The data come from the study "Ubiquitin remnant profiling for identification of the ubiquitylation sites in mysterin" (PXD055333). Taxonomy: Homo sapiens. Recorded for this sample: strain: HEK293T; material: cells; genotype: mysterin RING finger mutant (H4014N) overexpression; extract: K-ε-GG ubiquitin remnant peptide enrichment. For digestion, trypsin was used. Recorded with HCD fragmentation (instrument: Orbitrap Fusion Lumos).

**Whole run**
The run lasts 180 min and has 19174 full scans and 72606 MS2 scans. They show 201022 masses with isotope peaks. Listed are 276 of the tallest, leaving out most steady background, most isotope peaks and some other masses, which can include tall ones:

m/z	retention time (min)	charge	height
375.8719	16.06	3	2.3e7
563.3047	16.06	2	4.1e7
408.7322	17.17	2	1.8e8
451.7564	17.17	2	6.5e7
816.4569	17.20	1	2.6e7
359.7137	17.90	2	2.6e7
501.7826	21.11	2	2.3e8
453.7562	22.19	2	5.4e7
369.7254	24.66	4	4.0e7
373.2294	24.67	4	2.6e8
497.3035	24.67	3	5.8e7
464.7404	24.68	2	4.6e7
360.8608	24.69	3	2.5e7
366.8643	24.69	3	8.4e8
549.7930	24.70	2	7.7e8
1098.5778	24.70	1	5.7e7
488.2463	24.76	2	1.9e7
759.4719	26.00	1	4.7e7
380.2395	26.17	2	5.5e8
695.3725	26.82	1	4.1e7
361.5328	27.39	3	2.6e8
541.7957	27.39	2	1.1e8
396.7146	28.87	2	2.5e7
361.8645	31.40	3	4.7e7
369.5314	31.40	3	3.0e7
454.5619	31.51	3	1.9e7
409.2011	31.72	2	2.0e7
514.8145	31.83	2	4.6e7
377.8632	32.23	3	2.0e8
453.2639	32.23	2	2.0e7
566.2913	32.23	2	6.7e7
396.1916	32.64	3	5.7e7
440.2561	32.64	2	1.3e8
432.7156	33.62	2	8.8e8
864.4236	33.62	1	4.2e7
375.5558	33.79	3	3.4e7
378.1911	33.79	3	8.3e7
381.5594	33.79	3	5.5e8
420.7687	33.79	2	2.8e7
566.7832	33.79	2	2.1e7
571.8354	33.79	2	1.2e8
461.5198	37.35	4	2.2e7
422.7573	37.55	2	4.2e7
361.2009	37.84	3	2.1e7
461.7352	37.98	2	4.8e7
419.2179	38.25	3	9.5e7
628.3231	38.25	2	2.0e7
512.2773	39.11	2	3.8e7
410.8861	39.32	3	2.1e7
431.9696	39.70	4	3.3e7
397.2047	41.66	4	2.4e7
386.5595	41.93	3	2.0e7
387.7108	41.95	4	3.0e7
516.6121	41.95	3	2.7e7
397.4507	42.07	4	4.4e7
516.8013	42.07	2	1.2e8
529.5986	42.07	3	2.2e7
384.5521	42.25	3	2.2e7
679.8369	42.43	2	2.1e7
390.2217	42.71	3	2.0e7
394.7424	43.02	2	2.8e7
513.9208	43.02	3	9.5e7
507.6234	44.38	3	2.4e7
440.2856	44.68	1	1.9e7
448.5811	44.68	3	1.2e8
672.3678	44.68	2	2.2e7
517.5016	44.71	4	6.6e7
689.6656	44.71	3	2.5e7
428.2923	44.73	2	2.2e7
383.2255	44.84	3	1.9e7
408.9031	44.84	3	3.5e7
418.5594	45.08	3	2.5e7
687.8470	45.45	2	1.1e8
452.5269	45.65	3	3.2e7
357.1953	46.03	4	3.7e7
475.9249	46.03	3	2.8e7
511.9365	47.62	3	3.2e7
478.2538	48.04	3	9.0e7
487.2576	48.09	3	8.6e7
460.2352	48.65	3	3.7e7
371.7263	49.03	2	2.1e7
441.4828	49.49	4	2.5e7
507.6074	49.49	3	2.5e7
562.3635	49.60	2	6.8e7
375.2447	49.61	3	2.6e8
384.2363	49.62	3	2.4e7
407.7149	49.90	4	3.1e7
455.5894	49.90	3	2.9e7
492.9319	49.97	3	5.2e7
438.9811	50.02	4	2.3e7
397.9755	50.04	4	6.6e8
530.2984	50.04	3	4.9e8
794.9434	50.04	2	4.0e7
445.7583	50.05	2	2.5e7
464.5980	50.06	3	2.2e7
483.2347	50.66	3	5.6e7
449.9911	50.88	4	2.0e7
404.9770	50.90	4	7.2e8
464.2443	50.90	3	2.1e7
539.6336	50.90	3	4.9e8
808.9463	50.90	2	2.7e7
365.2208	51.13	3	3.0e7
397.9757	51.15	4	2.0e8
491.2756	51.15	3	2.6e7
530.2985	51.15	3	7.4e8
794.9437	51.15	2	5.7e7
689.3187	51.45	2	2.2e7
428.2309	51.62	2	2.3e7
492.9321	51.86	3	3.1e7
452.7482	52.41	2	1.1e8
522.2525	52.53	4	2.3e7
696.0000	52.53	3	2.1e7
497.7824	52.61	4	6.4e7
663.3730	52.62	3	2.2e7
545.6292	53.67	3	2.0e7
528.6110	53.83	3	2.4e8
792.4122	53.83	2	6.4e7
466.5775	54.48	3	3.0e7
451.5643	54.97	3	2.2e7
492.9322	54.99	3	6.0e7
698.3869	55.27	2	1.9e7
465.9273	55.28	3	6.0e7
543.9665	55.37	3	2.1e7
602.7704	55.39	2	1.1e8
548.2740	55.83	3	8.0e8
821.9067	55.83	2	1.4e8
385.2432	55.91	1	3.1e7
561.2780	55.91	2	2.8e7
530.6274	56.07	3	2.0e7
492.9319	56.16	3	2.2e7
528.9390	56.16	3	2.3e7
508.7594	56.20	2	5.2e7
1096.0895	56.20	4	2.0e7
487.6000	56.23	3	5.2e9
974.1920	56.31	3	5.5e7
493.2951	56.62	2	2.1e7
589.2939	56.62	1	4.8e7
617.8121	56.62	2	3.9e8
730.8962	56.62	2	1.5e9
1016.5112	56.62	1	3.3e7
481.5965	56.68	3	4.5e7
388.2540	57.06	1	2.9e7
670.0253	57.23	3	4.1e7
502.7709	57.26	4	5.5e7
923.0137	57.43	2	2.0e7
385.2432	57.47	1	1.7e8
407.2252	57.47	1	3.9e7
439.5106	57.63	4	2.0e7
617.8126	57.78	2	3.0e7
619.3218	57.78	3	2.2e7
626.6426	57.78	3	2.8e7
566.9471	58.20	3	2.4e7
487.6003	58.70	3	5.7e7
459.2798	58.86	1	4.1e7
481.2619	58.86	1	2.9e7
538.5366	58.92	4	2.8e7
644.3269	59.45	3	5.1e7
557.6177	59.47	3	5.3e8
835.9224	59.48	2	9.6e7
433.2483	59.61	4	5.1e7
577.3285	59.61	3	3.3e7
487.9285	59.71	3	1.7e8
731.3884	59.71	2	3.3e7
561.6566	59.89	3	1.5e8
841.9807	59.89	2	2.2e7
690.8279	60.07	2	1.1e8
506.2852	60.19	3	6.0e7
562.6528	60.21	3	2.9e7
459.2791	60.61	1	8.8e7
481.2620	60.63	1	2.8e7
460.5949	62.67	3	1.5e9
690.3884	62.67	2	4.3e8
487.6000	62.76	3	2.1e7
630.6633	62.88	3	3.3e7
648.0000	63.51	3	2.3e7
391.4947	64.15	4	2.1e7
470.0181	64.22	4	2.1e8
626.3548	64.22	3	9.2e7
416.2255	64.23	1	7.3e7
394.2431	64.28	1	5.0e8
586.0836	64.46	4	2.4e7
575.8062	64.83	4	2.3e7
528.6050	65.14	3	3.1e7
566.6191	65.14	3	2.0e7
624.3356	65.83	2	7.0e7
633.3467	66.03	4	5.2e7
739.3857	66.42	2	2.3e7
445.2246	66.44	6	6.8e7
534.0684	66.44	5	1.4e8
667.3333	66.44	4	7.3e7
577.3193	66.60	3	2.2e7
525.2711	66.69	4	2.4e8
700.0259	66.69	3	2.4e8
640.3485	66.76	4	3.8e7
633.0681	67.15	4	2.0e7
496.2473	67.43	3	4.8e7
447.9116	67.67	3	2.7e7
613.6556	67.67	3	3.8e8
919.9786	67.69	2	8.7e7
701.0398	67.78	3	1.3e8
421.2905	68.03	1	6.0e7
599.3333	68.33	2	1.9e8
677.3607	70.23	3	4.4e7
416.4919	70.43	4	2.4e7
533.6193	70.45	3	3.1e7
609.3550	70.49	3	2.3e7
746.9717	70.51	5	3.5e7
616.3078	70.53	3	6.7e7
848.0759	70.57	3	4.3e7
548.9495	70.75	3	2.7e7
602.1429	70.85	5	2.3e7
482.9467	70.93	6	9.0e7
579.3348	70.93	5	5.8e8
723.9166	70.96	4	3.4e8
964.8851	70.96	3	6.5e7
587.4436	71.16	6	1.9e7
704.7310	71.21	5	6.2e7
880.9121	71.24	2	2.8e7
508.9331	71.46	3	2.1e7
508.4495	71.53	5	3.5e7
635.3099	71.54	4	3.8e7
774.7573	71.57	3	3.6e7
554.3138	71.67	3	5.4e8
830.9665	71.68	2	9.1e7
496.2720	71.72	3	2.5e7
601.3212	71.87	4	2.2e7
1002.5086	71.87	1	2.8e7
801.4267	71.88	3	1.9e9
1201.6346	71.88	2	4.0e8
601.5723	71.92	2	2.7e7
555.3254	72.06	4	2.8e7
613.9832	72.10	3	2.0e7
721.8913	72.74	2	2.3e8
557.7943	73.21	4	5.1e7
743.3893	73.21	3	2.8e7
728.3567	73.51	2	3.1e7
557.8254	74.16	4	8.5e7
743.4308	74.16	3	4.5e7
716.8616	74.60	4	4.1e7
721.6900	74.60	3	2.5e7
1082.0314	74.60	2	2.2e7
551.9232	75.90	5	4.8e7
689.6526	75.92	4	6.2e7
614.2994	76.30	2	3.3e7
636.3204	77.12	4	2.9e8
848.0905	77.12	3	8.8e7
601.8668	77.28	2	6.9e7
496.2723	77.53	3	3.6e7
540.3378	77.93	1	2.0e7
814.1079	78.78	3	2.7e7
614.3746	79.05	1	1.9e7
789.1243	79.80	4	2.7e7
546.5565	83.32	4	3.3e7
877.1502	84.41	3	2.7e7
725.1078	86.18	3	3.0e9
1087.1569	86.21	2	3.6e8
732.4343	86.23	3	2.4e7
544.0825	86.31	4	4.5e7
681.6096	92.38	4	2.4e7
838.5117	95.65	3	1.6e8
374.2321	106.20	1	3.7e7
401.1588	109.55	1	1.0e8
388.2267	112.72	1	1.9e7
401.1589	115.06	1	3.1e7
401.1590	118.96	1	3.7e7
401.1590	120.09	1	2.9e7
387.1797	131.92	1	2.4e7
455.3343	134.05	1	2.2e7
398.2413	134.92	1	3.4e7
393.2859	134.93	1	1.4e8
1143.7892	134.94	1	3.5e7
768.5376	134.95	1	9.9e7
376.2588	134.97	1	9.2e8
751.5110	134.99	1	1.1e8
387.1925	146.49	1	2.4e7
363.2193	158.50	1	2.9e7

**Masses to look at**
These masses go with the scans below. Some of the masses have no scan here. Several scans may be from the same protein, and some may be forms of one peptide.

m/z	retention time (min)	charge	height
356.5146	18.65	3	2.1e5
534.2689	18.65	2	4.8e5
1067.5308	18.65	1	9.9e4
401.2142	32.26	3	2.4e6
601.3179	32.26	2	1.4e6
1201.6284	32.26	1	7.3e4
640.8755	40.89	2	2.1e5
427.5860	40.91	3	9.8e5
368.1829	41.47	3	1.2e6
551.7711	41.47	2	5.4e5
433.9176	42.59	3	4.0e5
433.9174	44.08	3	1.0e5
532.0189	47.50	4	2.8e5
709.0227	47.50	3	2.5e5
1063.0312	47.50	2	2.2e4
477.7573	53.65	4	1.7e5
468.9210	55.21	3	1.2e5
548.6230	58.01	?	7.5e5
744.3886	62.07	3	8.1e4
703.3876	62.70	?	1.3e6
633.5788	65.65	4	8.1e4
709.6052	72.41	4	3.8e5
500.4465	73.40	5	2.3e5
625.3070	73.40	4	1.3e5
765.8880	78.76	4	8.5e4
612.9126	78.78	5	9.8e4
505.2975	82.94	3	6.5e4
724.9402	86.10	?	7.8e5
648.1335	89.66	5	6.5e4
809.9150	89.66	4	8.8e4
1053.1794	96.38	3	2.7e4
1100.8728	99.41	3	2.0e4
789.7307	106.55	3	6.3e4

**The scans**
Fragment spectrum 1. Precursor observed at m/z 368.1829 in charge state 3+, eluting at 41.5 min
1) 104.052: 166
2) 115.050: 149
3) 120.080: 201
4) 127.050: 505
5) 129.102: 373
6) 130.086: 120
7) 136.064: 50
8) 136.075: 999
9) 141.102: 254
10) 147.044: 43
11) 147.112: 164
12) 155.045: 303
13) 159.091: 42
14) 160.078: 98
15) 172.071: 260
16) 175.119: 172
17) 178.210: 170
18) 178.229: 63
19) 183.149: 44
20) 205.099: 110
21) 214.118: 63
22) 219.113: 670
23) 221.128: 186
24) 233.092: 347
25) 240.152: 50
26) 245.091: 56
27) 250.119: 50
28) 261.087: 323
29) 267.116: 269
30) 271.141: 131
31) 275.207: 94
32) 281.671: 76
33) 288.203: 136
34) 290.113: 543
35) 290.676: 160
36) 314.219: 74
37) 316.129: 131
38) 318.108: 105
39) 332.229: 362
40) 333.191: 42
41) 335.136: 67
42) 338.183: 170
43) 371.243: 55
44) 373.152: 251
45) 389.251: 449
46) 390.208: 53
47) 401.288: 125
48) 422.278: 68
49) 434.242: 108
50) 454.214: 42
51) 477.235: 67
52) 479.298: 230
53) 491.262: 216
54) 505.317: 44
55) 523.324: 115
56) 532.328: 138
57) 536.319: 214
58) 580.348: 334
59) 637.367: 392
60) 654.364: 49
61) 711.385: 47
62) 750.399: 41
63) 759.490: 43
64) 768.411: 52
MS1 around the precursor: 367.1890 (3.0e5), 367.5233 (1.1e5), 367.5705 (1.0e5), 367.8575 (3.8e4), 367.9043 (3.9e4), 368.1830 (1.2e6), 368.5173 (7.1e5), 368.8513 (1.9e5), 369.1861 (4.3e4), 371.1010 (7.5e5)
Top hit: GNYMTFK[GG]K
How sure: near certain
From: ATP-binding cassette sub-family F member 1 (ABCF1, Q8NE71)
Interpreted peaks: y1 (147.112), y2 (389.251), y3 (536.319), y4 (637.367), y5 (768.411), b2 (172.071), b3 (335.136), y1-18 (129.102), y1-17 (130.086), y2-18 (371.243), y5-18 (750.399), b2-17 (155.045), b3-17 (318.108), internal-TFK[GG] (491.262), Imm-M (104.052), Imm-F (120.080), Imm-Y (136.075)

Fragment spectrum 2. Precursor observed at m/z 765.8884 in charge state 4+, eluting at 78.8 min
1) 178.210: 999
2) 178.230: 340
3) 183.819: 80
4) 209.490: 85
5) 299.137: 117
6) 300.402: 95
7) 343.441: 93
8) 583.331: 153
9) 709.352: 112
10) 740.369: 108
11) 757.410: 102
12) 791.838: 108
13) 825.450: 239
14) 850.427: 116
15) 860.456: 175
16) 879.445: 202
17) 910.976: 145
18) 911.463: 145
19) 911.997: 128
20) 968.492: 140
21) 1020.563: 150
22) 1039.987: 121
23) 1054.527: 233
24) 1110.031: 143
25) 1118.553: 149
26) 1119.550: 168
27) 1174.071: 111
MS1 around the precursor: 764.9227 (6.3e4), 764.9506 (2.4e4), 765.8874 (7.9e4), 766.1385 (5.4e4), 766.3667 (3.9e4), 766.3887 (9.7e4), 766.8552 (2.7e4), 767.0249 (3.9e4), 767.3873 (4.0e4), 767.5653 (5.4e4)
Top hit: RLQGQLEQGDDTAAERLEK[GG]VYEELR
How sure: very likely
From: ATP-binding cassette sub-family F member 1 (ABCF1, Q8NE71)
Interpreted peaks: y5 (709.352), y13^2 (860.456), y14^2 (910.976), y15^2 (968.492), y17^2 (1054.527), y18^2 (1118.553), b5 (583.331), b7 (825.450), y18-17^2 (1110.031), y19-18^2 (1174.071)

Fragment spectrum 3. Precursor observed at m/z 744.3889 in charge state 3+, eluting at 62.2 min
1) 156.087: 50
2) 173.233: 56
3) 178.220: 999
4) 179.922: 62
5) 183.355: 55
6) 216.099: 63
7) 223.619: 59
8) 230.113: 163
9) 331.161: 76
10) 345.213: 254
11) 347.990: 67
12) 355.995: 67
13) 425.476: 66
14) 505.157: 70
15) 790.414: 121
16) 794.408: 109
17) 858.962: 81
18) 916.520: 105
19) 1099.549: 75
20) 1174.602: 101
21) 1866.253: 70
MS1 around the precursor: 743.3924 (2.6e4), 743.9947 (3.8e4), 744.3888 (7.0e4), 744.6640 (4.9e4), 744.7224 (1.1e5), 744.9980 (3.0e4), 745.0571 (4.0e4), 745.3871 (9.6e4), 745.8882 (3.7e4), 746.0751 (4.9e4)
Top hit: TQTVTISDNANAVK[GG]SEIPTK
How sure: very likely
From: Protein 4.1 (EPB41, P11171)
Interpreted peaks: y3 (345.213), y14^2 (794.408), b2 (230.113), b3 (331.161)

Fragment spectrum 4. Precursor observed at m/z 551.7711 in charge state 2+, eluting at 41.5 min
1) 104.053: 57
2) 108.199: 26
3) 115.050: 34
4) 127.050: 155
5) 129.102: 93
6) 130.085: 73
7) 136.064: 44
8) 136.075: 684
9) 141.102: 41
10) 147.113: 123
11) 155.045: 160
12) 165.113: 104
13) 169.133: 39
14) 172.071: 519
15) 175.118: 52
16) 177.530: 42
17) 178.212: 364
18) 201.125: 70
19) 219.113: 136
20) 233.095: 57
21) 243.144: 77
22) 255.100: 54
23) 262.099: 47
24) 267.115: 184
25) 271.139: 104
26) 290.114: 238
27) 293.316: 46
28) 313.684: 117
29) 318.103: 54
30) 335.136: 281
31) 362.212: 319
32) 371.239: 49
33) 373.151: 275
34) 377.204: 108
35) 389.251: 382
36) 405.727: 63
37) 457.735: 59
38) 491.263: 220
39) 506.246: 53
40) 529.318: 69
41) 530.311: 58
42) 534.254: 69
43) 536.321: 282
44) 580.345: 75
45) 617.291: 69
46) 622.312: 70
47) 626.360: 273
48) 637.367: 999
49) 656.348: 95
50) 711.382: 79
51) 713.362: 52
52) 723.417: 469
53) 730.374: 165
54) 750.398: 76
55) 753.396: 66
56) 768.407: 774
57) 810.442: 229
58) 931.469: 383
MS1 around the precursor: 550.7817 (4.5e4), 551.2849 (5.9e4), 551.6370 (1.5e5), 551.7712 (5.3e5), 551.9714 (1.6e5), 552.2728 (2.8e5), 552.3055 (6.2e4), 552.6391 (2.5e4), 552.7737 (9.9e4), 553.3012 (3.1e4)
The same neutral mass as scan 1, at another charge and at about the same time. Recurring here: scan 1's b2, b3, y1, y2, y3, y4 and y5.
Top hit: GNYMTFK[GG]K
How sure: near certain
From: ATP-binding cassette sub-family F member 1 (ABCF1, Q8NE71)
Interpreted peaks: y1 (147.113), y2 (389.251), y3 (536.321), y4 (637.367), y5 (768.407), y6 (931.469), b2 (172.071), b3 (335.136), y1-18 (129.102), y1-17 (130.085), y2-18 (371.239), y5-18 (750.398), b2-17 (155.045), internal-MT (233.095), internal-TFK[GG] (491.263), Imm-M (104.053), Imm-Y (136.075)

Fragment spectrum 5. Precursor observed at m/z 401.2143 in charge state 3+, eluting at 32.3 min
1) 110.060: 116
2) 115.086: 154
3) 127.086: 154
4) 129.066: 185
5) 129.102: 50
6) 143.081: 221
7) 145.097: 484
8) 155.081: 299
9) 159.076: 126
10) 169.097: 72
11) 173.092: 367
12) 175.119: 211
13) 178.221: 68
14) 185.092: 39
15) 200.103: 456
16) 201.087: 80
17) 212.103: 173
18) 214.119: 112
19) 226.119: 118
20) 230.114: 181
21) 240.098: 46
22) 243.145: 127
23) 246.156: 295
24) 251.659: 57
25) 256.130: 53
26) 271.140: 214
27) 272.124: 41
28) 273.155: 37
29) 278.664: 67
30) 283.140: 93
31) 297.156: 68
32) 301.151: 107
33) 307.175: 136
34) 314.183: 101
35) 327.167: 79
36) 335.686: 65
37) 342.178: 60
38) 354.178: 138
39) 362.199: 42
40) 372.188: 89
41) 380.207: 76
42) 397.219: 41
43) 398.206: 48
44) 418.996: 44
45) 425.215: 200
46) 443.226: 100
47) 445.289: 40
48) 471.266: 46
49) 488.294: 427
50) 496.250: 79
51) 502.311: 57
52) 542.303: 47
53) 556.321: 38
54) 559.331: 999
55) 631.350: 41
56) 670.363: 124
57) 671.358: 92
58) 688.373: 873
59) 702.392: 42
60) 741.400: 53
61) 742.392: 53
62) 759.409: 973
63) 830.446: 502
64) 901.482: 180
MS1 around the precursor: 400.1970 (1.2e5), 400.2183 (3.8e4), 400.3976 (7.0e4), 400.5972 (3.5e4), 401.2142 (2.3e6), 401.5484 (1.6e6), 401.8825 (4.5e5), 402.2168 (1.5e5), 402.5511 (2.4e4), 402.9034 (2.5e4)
Top hit: ATGAAAAEAK[GG]AR
How sure: near certain
From: ATP-binding cassette sub-family F member 1 (ABCF1, Q8NE71)
Interpreted peaks: y1 (175.119), y2 (246.156), y3 (488.294), y4 (559.331), y5 (688.373), y6 (759.409), y6^2 (380.207), y7 (830.446), y8 (901.482), b2 (173.092), b3 (230.114), b4 (301.151), b5 (372.188), b6 (443.226), y3-17 (471.266), y4-17 (542.303), y5-18 (670.363), y5-18^2 (335.686), y6-18 (741.400), b2-18 (155.081), b3-18 (212.103), b4-18 (283.140), b5-18 (354.178), b6-18 (425.215), b7-18 (496.250), a2 (145.097), a4 (273.155), internal-AA-28 (115.086), internal-GA (129.066), internal-AA (143.081), internal-TG (159.076), internal-GAA (200.103), internal-AE (201.087), internal-AAA (214.119), internal-GAAA (271.140), internal-AAE (272.124), internal-AK[GG] (314.183)

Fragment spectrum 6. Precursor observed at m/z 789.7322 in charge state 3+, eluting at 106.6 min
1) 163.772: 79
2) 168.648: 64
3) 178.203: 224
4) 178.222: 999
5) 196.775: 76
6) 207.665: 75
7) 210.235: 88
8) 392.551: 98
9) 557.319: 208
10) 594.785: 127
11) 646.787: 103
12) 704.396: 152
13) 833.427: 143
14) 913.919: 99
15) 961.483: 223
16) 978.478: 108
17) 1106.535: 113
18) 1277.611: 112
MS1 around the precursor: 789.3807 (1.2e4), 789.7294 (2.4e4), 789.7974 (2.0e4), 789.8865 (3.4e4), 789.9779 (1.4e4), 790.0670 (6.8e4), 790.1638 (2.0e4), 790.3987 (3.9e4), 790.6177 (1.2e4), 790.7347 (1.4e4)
Top hit: GPK[GG]AFDTFLDSLQEFPWVR
How sure: very likely
From: Death domain-containing protein CRADD (CRADD, P78560)
Interpreted peaks: y4 (557.319), y5 (704.396), y6 (833.427), y7 (961.483), b8 (978.478), b10-18^2 (594.785)

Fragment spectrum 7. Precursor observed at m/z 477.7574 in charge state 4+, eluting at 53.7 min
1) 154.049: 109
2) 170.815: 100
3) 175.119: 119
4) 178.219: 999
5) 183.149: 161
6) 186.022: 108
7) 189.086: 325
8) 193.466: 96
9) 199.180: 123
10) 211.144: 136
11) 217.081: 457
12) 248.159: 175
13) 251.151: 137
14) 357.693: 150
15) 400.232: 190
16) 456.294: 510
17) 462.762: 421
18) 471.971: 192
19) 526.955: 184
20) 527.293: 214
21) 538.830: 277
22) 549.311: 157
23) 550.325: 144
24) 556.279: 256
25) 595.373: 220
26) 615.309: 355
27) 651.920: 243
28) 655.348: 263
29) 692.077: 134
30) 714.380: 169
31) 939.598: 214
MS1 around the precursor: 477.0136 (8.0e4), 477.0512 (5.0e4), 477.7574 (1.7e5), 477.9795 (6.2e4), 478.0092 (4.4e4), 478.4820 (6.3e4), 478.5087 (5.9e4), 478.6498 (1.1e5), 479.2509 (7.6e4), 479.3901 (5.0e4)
Top hit: SEIPTK[GG]DVPIVHTETK
How sure: very likely
From: Protein 4.1 (EPB41, P11171)
Interpreted peaks: y2 (248.159), y5 (615.309), y6 (714.380), y6^2 (357.693), y8^2 (462.762), y13^3 (526.955), b2 (217.081), a2 (189.086), y13^3 M+1 (527.293)

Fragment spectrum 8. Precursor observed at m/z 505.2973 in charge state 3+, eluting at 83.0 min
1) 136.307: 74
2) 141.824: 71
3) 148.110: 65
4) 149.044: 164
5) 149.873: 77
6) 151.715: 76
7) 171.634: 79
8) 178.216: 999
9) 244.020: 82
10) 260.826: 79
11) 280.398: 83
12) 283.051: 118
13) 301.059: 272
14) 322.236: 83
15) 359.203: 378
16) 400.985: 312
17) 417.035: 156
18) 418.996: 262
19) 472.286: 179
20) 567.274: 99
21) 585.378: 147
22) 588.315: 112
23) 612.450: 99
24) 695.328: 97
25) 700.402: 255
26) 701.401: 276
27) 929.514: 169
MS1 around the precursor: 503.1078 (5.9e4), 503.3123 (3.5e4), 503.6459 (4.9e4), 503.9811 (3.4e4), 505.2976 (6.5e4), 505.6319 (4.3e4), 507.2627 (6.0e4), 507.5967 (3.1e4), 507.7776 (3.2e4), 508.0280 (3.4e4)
Top hit: K[GG]TMLLLDILPSR
How sure: near certain
From: Death domain-containing protein CRADD (CRADD, P78560)
Interpreted peaks: y3 (359.203), y4 (472.286), y5 (585.378), y6 (700.402), b4 (588.315), b5 (701.401), b7 (929.514)

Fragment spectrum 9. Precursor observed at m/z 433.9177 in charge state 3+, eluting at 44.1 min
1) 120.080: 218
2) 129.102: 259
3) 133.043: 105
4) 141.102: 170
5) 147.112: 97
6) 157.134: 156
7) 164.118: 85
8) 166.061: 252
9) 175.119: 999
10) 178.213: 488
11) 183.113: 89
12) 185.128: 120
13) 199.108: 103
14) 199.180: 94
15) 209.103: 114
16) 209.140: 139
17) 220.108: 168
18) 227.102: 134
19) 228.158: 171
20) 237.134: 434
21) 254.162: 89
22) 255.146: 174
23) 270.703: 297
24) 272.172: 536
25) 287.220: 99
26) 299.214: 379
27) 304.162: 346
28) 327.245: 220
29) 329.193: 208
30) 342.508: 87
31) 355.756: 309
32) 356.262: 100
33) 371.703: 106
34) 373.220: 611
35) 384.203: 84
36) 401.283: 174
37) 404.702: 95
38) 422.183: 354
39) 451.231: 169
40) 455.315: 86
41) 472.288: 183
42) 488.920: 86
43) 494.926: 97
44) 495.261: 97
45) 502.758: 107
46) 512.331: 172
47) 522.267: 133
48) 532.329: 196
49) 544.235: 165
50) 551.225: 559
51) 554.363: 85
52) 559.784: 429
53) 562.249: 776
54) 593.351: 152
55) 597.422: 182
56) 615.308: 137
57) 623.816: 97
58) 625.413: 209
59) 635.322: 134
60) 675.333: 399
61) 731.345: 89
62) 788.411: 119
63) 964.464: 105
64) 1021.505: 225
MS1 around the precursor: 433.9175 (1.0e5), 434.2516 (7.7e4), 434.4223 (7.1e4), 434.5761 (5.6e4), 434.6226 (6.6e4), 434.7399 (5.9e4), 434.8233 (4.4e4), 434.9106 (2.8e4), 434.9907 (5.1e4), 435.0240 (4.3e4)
Top hit: RLK[GG]LLEEER
How sure: near certain
From: ATP-binding cassette sub-family F member 1 (ABCF1, Q8NE71)
Interpreted peaks: y1 (175.119), y2 (304.162), y4 (562.249), y5 (675.333), y6 (788.411), b3 (512.331), b4 (625.413), y4-18 (544.235), a4 (597.422)

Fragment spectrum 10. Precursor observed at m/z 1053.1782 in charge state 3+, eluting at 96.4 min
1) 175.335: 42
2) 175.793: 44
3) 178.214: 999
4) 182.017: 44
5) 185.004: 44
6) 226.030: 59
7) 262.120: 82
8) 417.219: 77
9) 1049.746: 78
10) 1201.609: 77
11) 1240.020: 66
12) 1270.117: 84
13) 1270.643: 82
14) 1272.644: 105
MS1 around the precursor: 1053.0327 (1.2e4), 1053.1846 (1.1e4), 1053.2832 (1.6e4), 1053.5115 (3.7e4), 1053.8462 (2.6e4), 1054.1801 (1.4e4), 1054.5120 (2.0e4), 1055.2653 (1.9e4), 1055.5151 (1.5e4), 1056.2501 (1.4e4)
Top hit: FNSPSSPDFVFMLSSK[GG]AGGC[Carbamidomethyl]GLNLIGANR
How sure: toss-up
From: DNA repair and recombination protein RAD54-like (RAD54L, Q92698), if the peptide is right
Interpreted peaks: y4 (417.219), y12 (1201.609), y13 (1272.644), b2 (262.120)

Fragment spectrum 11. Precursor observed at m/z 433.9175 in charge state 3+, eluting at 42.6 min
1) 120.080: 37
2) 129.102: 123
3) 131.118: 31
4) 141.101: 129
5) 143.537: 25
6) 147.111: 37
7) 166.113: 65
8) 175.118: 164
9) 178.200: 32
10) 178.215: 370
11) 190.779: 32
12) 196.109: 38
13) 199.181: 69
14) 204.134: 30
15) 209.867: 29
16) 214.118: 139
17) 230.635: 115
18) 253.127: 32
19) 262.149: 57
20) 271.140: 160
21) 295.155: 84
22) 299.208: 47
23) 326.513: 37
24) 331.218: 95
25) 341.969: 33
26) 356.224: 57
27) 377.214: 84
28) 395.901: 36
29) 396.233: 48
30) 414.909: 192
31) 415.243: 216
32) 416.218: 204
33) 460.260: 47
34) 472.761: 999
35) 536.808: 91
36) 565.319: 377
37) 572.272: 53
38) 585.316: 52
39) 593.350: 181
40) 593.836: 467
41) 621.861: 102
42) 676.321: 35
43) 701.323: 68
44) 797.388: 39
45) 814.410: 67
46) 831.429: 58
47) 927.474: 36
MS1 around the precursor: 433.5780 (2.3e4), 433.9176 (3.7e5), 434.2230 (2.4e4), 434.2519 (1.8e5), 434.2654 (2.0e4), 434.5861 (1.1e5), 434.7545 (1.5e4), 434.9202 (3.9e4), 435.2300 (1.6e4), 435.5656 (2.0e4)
Top hit: LK[GG]LLEEERR
How sure: near certain
From: ATP-binding cassette sub-family F member 1 (ABCF1, Q8NE71)
Interpreted peaks: y1 (175.118), y2 (331.218), y2^2 (166.113), y3 (460.260), y3^2 (230.635), y4^2 (295.155), y6 (831.429), y6^2 (416.218), y7^2 (472.761), y8^2 (593.836), b2 (356.224), y4-17 (572.272), y5-17 (701.323), y6-17 (814.410), y7-17 (927.474), y8-17^2 (585.316)

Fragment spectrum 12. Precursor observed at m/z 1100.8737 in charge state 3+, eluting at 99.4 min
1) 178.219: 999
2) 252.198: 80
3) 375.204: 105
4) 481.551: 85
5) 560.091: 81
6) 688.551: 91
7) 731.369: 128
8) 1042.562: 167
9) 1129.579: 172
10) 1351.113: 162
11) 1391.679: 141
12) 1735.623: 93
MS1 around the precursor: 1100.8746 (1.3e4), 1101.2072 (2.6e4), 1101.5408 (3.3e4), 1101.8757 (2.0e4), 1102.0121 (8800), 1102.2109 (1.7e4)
Top hit: FLNILDQVC[Carbamidomethyl]IQC[Carbamidomethyl]YK[GG]DFSPTIIEDQAR
How sure: toss-up
From: Terminal uridylyltransferase 7 (TUT7, Q5VYS8), if the peptide is right
Interpreted peaks: y6 (731.369), y9 (1042.562), y10 (1129.579), y12 (1391.679), b3 (375.204)

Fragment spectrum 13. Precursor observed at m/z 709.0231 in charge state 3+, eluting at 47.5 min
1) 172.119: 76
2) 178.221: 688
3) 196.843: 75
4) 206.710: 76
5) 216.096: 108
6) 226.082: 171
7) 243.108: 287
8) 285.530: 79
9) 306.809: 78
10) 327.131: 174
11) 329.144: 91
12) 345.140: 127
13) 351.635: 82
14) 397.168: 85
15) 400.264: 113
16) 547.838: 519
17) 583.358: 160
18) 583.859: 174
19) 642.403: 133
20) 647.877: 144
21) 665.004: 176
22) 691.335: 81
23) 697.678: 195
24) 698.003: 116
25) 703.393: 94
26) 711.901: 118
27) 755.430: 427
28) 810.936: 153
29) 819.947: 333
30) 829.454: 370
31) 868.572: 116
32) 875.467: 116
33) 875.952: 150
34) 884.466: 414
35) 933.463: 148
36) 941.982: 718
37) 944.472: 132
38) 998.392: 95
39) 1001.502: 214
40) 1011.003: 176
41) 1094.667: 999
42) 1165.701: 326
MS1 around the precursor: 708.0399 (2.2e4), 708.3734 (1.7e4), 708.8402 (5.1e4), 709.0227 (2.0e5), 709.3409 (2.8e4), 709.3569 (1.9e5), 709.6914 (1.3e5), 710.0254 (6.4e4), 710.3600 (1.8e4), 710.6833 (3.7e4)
Top hit: NQDEESQEAPELLK[GG]RPK
How sure: likely
Alternatives: NQDEESQEAPELLKRPK[GG] (long shot)
The peaks do not settle the modification site.
From: ATP-binding cassette sub-family F member 1 (ABCF1, Q8NE71)
Interpreted peaks for the leading candidate: y3 (400.264), y4 (642.403), y6 (868.572), y8 (1094.667), y8^2 (547.838), y9 (1165.701), y9^2 (583.358), y10^2 (647.877), y11^2 (711.901), y12^2 (755.430), y13^2 (819.947), y14^2 (884.466), y15^2 (941.982), b2 (243.108), y11-17^2 (703.393), y13-18^2 (810.936), y14-18^2 (875.467), y14-17^2 (875.952), y15-17^2 (933.463), b2-17 (226.082), internal-SQ (216.096), internal-ESQ-18 (327.131), internal-QEA (329.144), internal-ESQ (345.140), y9^2 M+1 (583.859)

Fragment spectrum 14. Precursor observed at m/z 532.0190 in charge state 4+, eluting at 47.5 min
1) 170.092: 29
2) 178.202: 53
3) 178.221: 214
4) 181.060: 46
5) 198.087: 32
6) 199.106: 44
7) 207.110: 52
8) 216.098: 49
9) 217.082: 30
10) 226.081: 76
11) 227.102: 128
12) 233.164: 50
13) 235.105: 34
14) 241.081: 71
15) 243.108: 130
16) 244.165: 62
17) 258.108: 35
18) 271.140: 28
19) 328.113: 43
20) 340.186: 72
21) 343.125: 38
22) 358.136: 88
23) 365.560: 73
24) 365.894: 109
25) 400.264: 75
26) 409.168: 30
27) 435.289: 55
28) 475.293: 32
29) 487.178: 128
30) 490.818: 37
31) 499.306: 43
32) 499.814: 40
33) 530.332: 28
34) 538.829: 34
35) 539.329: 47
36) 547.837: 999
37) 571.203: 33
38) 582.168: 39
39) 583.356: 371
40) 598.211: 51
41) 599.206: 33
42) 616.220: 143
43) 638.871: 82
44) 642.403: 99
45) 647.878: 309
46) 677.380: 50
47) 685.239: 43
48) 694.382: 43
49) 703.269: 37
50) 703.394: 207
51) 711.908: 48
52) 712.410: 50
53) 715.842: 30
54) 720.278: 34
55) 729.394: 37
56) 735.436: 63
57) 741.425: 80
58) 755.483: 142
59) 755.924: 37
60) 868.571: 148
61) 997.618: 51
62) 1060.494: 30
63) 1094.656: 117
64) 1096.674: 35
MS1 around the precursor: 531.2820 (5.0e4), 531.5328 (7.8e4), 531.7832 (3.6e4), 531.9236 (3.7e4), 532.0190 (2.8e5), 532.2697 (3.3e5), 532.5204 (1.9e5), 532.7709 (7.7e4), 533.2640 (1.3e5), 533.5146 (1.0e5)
Top hit: NQDEESQEAPELLK[GG]RPK
How sure: near certain
From: ATP-binding cassette sub-family F member 1 (ABCF1, Q8NE71)
Interpreted peaks: y2 (244.165), y3 (400.264), y4 (642.403), y5 (755.483), y6 (868.571), y7 (997.618), y7^2 (499.306), y8 (1094.656), y8^2 (547.837), y8^3 (365.560), y9^2 (583.356), y10^2 (647.878), y11^2 (711.908), b2 (243.108), b3 (358.136), b4 (487.178), b5 (616.220), y8-18^2 (538.829), y8-17^2 (539.329), y10-18^2 (638.871), y11-17^2 (703.394), b2-17 (226.081), b5-18 (598.211), b6-18 (685.239), internal-SQ-18 (198.087), internal-PE-28 (199.106), internal-SQ (216.098), internal-ES (217.082), internal-PE (227.102), internal-QE (258.108), internal-PEL (340.186), y11^2 M+1 (712.410)

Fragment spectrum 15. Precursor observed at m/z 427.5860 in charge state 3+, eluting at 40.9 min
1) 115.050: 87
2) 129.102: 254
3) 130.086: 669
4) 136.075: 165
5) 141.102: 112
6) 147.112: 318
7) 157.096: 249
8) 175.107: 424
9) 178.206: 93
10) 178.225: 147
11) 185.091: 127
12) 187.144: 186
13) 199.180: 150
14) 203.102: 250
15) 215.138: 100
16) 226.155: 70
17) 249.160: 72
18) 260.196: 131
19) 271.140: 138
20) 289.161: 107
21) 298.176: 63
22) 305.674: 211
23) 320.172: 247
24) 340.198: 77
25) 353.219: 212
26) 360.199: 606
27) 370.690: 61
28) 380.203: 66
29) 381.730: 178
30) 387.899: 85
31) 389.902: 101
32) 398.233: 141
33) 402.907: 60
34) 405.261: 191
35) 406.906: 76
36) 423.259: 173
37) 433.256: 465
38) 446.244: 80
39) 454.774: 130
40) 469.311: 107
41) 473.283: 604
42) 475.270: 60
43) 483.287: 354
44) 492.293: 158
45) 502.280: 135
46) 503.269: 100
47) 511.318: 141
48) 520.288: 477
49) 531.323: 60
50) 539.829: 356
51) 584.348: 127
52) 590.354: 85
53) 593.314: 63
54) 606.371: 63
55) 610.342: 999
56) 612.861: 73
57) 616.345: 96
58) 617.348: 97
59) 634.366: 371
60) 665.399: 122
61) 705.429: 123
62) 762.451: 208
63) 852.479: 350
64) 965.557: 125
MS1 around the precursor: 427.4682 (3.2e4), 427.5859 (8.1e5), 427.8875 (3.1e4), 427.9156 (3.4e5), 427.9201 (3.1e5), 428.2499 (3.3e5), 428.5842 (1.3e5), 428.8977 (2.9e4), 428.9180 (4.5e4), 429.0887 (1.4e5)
Top hit: TTLLK[GG]HIANR
How sure: near certain
From: ATP-binding cassette sub-family F member 1 (ABCF1, Q8NE71)
Interpreted peaks: y2 (289.161), y3 (360.199), y4 (473.283), y5 (610.342), y5^2 (305.674), y6 (852.479), y7 (965.557), y7^2 (483.287), y8^2 (539.829), y9^2 (590.354), b2 (203.102), y5-17 (593.314), b2-18 (185.091), b3-18 (298.176), a2 (175.107), internal-LLK[GG] (469.311), internal-LLK[GG]H (606.371)

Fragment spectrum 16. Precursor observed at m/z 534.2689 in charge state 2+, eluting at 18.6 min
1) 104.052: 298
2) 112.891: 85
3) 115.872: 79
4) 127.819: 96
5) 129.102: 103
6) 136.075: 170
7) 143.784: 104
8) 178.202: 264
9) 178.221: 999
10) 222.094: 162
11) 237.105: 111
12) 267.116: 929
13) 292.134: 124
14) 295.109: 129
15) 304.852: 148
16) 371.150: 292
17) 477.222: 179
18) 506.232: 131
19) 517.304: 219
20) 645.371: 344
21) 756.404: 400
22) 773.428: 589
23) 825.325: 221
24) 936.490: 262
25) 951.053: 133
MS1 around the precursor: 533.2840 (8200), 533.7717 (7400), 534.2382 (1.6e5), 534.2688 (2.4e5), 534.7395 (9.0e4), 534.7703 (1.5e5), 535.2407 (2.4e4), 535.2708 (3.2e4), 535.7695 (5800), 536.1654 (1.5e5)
Top hit: MYQQK[GG]QK
How sure: very likely
Alternatives: MYQQKQK[GG] (long shot)
The peaks do not settle the modification site.
From: ATP-binding cassette sub-family F member 1 (ABCF1, Q8NE71)
Interpreted peaks for the leading candidate: y3 (517.304), y4 (645.371), y5 (773.428), y6 (936.490), b2 (295.109), y1-18 (129.102), y5-17 (756.404), a2 (267.116), Imm-M (104.052), Imm-Y (136.075)

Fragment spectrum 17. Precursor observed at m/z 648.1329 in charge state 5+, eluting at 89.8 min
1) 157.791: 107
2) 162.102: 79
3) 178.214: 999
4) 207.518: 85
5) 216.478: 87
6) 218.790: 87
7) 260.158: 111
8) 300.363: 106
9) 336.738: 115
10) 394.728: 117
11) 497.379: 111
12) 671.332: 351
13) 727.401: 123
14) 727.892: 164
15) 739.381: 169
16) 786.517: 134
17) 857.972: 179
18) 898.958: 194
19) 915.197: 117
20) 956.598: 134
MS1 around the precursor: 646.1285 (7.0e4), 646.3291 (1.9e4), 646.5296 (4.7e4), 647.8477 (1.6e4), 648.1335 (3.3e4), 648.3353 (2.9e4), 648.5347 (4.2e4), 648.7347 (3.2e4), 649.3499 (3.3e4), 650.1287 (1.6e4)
Top hit: K[GG]TLLIVSHDQGFLDDVC[Carbamidomethyl]TDIIHLDAQR
How sure: toss-up
From: ATP-binding cassette sub-family F member 1 (ABCF1, Q8NE71), if the peptide is right
Interpreted peaks: y6 (739.381), y11^2 (671.332), b12^2 (727.401), b15^2 (898.958)

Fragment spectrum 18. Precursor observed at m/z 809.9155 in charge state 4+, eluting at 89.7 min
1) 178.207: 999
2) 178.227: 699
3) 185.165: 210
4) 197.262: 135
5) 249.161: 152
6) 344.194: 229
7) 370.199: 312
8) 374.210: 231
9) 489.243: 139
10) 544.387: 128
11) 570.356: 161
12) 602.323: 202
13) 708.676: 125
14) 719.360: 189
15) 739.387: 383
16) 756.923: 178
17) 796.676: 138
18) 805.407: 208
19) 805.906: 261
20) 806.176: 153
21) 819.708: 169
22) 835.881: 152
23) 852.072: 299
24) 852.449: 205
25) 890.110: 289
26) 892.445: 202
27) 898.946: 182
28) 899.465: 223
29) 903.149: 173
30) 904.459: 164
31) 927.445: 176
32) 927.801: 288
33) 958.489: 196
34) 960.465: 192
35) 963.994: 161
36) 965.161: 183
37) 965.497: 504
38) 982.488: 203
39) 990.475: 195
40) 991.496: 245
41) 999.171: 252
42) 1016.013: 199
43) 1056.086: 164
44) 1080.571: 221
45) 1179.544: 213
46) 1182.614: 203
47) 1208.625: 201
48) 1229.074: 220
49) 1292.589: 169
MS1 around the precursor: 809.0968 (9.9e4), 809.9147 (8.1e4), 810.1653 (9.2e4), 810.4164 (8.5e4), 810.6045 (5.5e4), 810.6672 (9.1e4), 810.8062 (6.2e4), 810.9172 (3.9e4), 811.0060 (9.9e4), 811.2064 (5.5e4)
Top hit: K[GG]TLLIVSHDQGFLDDVC[Carbamidomethyl]TDIIHLDAQR
How sure: very likely
From: ATP-binding cassette sub-family F member 1 (ABCF1, Q8NE71)
Interpreted peaks: y3 (374.210), y4 (489.243), y5 (602.323), y6 (739.387), y6^2 (370.199), y9 (1080.571), y14^2 (835.881), y15^2 (892.445), y22^3 (852.072), y24^3 (927.445), y25^3 (965.161), b2 (344.194), b4 (570.356), b15^2 (898.946), precursor-18^4 (805.407), y25^3 M+1 (965.497)

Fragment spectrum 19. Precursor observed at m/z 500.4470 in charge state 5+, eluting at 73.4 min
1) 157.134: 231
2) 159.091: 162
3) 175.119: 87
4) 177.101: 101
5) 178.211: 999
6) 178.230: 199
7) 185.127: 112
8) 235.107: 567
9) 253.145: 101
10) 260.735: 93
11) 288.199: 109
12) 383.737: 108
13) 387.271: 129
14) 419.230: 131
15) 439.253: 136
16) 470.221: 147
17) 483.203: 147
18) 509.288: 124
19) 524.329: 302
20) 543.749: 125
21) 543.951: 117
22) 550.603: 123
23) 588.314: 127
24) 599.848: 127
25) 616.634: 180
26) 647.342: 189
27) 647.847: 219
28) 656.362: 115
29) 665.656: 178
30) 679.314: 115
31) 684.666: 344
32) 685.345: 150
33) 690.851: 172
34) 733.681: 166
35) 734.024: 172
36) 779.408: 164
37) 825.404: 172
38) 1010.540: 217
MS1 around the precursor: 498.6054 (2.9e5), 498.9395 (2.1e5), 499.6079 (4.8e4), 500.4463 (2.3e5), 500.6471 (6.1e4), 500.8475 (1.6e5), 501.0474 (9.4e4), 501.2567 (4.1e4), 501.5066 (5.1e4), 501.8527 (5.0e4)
Top hit: LADFGFAQHMSPWDEK[GG]HVLR
How sure: near certain
From: Serine/threonine-protein kinase ULK3 (ULK3, Q6PHR2)
Interpreted peaks: y1 (175.119), y2 (288.199), y3 (387.271), y4 (524.329), y5^2 (383.737), y7 (1010.540), y9^2 (647.342), y10^2 (690.851), y14^3 (616.634), y15^3 (665.656), y16^3 (684.666), y17^3 (733.681), b2 (185.127), y6-18^2 (439.253), a2 (157.134), Imm-W (159.091), y9^2 M+1 (647.847)

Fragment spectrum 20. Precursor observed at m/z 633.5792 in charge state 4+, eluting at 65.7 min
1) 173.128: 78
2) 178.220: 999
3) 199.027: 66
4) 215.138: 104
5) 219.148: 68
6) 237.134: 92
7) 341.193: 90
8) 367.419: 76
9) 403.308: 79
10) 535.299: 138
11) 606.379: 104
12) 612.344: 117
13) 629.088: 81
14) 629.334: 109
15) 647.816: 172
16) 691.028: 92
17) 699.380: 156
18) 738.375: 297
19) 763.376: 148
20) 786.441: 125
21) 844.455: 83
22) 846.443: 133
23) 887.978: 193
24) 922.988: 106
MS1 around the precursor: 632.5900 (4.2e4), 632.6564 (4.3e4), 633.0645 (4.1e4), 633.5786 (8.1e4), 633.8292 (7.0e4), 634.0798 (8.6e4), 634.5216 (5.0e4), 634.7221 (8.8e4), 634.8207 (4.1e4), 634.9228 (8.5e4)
Top hit: QAMLENASDIK[GG]LEKFSISAHGK
How sure: toss-up
Alternatives: QAMLENASDIKLEK[GG]FSISAHGK (toss-up)
The peaks do not settle the modification site.
From: ATP-binding cassette sub-family F member 1 (ABCF1, Q8NE71)
Interpreted peaks for the leading candidate: y3 (341.193), y6 (612.344), y7 (699.380), y8 (846.443), y13^2 (786.441), y16^2 (922.988), precursor-18^4 (629.088), precursor-17^4 (629.334)

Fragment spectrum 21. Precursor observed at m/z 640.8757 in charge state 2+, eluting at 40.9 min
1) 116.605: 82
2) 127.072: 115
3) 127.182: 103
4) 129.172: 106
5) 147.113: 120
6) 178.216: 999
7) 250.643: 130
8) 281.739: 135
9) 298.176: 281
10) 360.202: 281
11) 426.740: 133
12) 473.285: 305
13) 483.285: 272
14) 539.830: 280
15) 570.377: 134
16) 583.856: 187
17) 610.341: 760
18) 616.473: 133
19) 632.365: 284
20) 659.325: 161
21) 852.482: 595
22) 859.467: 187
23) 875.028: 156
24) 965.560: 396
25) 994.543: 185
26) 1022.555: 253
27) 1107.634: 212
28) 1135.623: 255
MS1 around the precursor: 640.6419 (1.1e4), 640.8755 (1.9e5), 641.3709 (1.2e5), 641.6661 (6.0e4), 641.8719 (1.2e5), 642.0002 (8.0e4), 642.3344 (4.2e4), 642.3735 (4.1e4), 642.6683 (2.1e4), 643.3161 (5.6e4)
Same neutral mass as scan 15, at another charge and at about the same time. The peaks in common include that scan's y3, y4, y5, y6, y7, y7^2 and y8^2.
Top hit: TTLLK[GG]HIANR
How sure: near certain
From: ATP-binding cassette sub-family F member 1 (ABCF1, Q8NE71)
Interpreted peaks: y3 (360.202), y4 (473.285), y5 (610.341), y6 (852.482), y6^2 (426.740), y7 (965.560), y7^2 (483.285), y8^2 (539.830), b3-18 (298.176), precursor-17^2 (632.365)

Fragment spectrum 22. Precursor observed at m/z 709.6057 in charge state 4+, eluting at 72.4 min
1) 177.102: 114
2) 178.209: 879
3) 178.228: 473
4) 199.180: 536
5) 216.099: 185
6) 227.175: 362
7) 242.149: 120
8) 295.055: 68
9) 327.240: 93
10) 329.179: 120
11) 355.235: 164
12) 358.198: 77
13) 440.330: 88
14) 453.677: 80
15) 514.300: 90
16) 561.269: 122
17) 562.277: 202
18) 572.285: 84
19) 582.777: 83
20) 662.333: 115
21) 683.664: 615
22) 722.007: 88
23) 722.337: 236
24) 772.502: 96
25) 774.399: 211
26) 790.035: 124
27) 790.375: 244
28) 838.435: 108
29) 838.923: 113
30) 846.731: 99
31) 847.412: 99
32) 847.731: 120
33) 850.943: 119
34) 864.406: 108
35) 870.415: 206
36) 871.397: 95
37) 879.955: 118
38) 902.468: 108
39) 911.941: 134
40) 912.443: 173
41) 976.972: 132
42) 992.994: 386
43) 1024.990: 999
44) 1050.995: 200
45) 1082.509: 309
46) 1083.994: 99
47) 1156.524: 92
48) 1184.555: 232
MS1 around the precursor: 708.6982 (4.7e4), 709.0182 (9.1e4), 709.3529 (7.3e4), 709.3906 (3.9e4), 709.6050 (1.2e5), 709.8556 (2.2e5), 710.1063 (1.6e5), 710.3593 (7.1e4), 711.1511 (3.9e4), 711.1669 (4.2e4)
Top hit: ILAGLGFDPEM[Oxidation]QNRPTQK[GG]FSGGWR
How sure: very likely
From: ATP-binding cassette sub-family F member 1 (ABCF1, Q8NE71)
Interpreted peaks: y5 (562.277), y12^2 (774.399), y13^2 (838.435), y14^2 (911.941), y16^2 (1024.990), y16^3 (683.664), y17^2 (1082.509), y17^3 (722.007), y19^2 (1184.555), y19^3 (790.035), y21^3 (846.731), y22^3 (870.415), b2 (227.175), b4 (355.235), y16-64^2 (992.994), a2 (199.180), a4 (327.240), internal-LAG (242.149), y19^3 M+1 (790.375), y14^2 M+1 (912.443)

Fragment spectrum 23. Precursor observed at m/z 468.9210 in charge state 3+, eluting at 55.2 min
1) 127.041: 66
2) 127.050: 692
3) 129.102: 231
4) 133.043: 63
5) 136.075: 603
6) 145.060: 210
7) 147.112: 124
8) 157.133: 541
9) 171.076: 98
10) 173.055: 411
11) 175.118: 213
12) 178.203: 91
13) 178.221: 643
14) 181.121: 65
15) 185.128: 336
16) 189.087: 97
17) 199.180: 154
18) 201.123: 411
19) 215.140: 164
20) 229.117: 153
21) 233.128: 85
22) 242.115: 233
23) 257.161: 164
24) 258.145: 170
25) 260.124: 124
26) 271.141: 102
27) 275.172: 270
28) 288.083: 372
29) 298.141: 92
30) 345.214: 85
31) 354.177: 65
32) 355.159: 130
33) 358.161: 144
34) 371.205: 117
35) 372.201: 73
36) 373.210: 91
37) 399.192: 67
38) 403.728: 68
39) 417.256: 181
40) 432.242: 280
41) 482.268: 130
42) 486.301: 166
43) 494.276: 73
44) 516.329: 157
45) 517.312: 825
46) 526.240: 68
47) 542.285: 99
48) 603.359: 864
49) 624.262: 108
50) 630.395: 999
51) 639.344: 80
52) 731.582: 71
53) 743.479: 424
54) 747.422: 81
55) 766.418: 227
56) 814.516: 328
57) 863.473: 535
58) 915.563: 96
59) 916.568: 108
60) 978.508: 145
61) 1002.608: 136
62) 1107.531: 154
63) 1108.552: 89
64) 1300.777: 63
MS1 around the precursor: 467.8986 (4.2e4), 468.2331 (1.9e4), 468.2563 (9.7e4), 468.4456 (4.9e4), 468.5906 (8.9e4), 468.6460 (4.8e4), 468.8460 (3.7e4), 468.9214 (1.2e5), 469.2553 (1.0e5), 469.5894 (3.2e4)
Top hit: IAIEDPYSVK[GG]R
How sure: near certain
From: Terminal uridylyltransferase 7 (TUT7, Q5VYS8)
Interpreted peaks: y1 (175.118), y2 (417.256), y3 (516.329), y4 (603.359), y5 (766.418), y6 (863.473), y6^2 (432.242), y7 (978.508), y8 (1107.531), b2 (185.128), b5 (542.285), b6 (639.344), a2 (157.133), internal-IED (358.161), Imm-Y (136.075)

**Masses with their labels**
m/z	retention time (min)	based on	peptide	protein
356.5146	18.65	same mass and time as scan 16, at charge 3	MYQQK[GG]QK (site uncertain)	ABCF1
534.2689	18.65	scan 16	MYQQK[GG]QK (site uncertain)	ABCF1
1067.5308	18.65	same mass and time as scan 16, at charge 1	MYQQK[GG]QK (site uncertain)	ABCF1
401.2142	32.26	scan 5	ATGAAAAEAK[GG]AR	ABCF1
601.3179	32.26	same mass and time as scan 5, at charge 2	ATGAAAAEAK[GG]AR	ABCF1
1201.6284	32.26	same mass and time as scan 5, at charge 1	ATGAAAAEAK[GG]AR	ABCF1
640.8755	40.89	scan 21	TTLLK[GG]HIANR	ABCF1
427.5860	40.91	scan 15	TTLLK[GG]HIANR	ABCF1
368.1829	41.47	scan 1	GNYMTFK[GG]K	ABCF1
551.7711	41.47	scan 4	GNYMTFK[GG]K	ABCF1
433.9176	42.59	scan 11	LK[GG]LLEEERR	ABCF1
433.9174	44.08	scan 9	RLK[GG]LLEEER	ABCF1
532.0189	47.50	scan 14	NQDEESQEAPELLK[GG]RPK	ABCF1
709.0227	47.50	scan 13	NQDEESQEAPELLK[GG]RPK (site uncertain)	ABCF1
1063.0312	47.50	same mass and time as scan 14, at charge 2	NQDEESQEAPELLK[GG]RPK	ABCF1
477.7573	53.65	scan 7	SEIPTK[GG]DVPIVHTETK	EPB41
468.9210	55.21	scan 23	IAIEDPYSVK[GG]R	TUT7
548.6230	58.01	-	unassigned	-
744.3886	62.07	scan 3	TQTVTISDNANAVK[GG]SEIPTK	EPB41
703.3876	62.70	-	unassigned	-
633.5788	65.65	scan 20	QAMLENASDIK[GG]LEKFSISAHGK (site uncertain)	ABCF1
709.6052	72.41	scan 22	ILAGLGFDPEM[Oxidation]QNRPTQK[GG]FSGGWR	ABCF1
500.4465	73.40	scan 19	LADFGFAQHMSPWDEK[GG]HVLR	ULK3
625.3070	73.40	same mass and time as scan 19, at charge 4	LADFGFAQHMSPWDEK[GG]HVLR	ULK3
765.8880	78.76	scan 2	RLQGQLEQGDDTAAERLEK[GG]VYEELR	ABCF1
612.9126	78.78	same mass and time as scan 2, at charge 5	RLQGQLEQGDDTAAERLEK[GG]VYEELR	ABCF1
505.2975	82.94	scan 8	K[GG]TMLLLDILPSR	CRADD
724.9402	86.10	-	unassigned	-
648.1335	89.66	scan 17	K[GG]TLLIVSHDQGFLDDVC[Carbamidomethyl]TDIIHLDAQR (uncertain)	ABCF1, if the peptide is right
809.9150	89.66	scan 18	K[GG]TLLIVSHDQGFLDDVC[Carbamidomethyl]TDIIHLDAQR	ABCF1
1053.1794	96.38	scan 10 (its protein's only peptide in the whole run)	FNSPSSPDFVFMLSSK[GG]AGGC[Carbamidomethyl]GLNLIGANR (uncertain)	RAD54L, if the peptide is right (rests on one peptide)
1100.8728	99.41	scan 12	FLNILDQVC[Carbamidomethyl]IQC[Carbamidomethyl]YK[GG]DFSPTIIEDQAR (uncertain)	TUT7, if the peptide is right
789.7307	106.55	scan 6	GPK[GG]AFDTFLDSLQEFPWVR	CRADD

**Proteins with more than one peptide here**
- Scans 1, 2, 4, 5, 9, 11, 13, 14, 15, 16, 18, 20, 21 and 22: 11 peptides of ATP-binding cassette sub-family F member 1 (ABCF1, Q8NE71). These scans cover residues 295-316, 343-352, 387-432, 434-457, 499-525, 531-545 and 590-606 of its 845 residues. Scan 17 may belong here too.
- Scans 3 and 7: 2 peptides of Protein 4.1 (EPB41, P11171). These scans cover residues 734-763 of its 864 residues.
- Scans 6 and 8: 2 peptides of Death domain-containing protein CRADD (CRADD, P78560). These scans cover residues 53-83 of its 199 residues.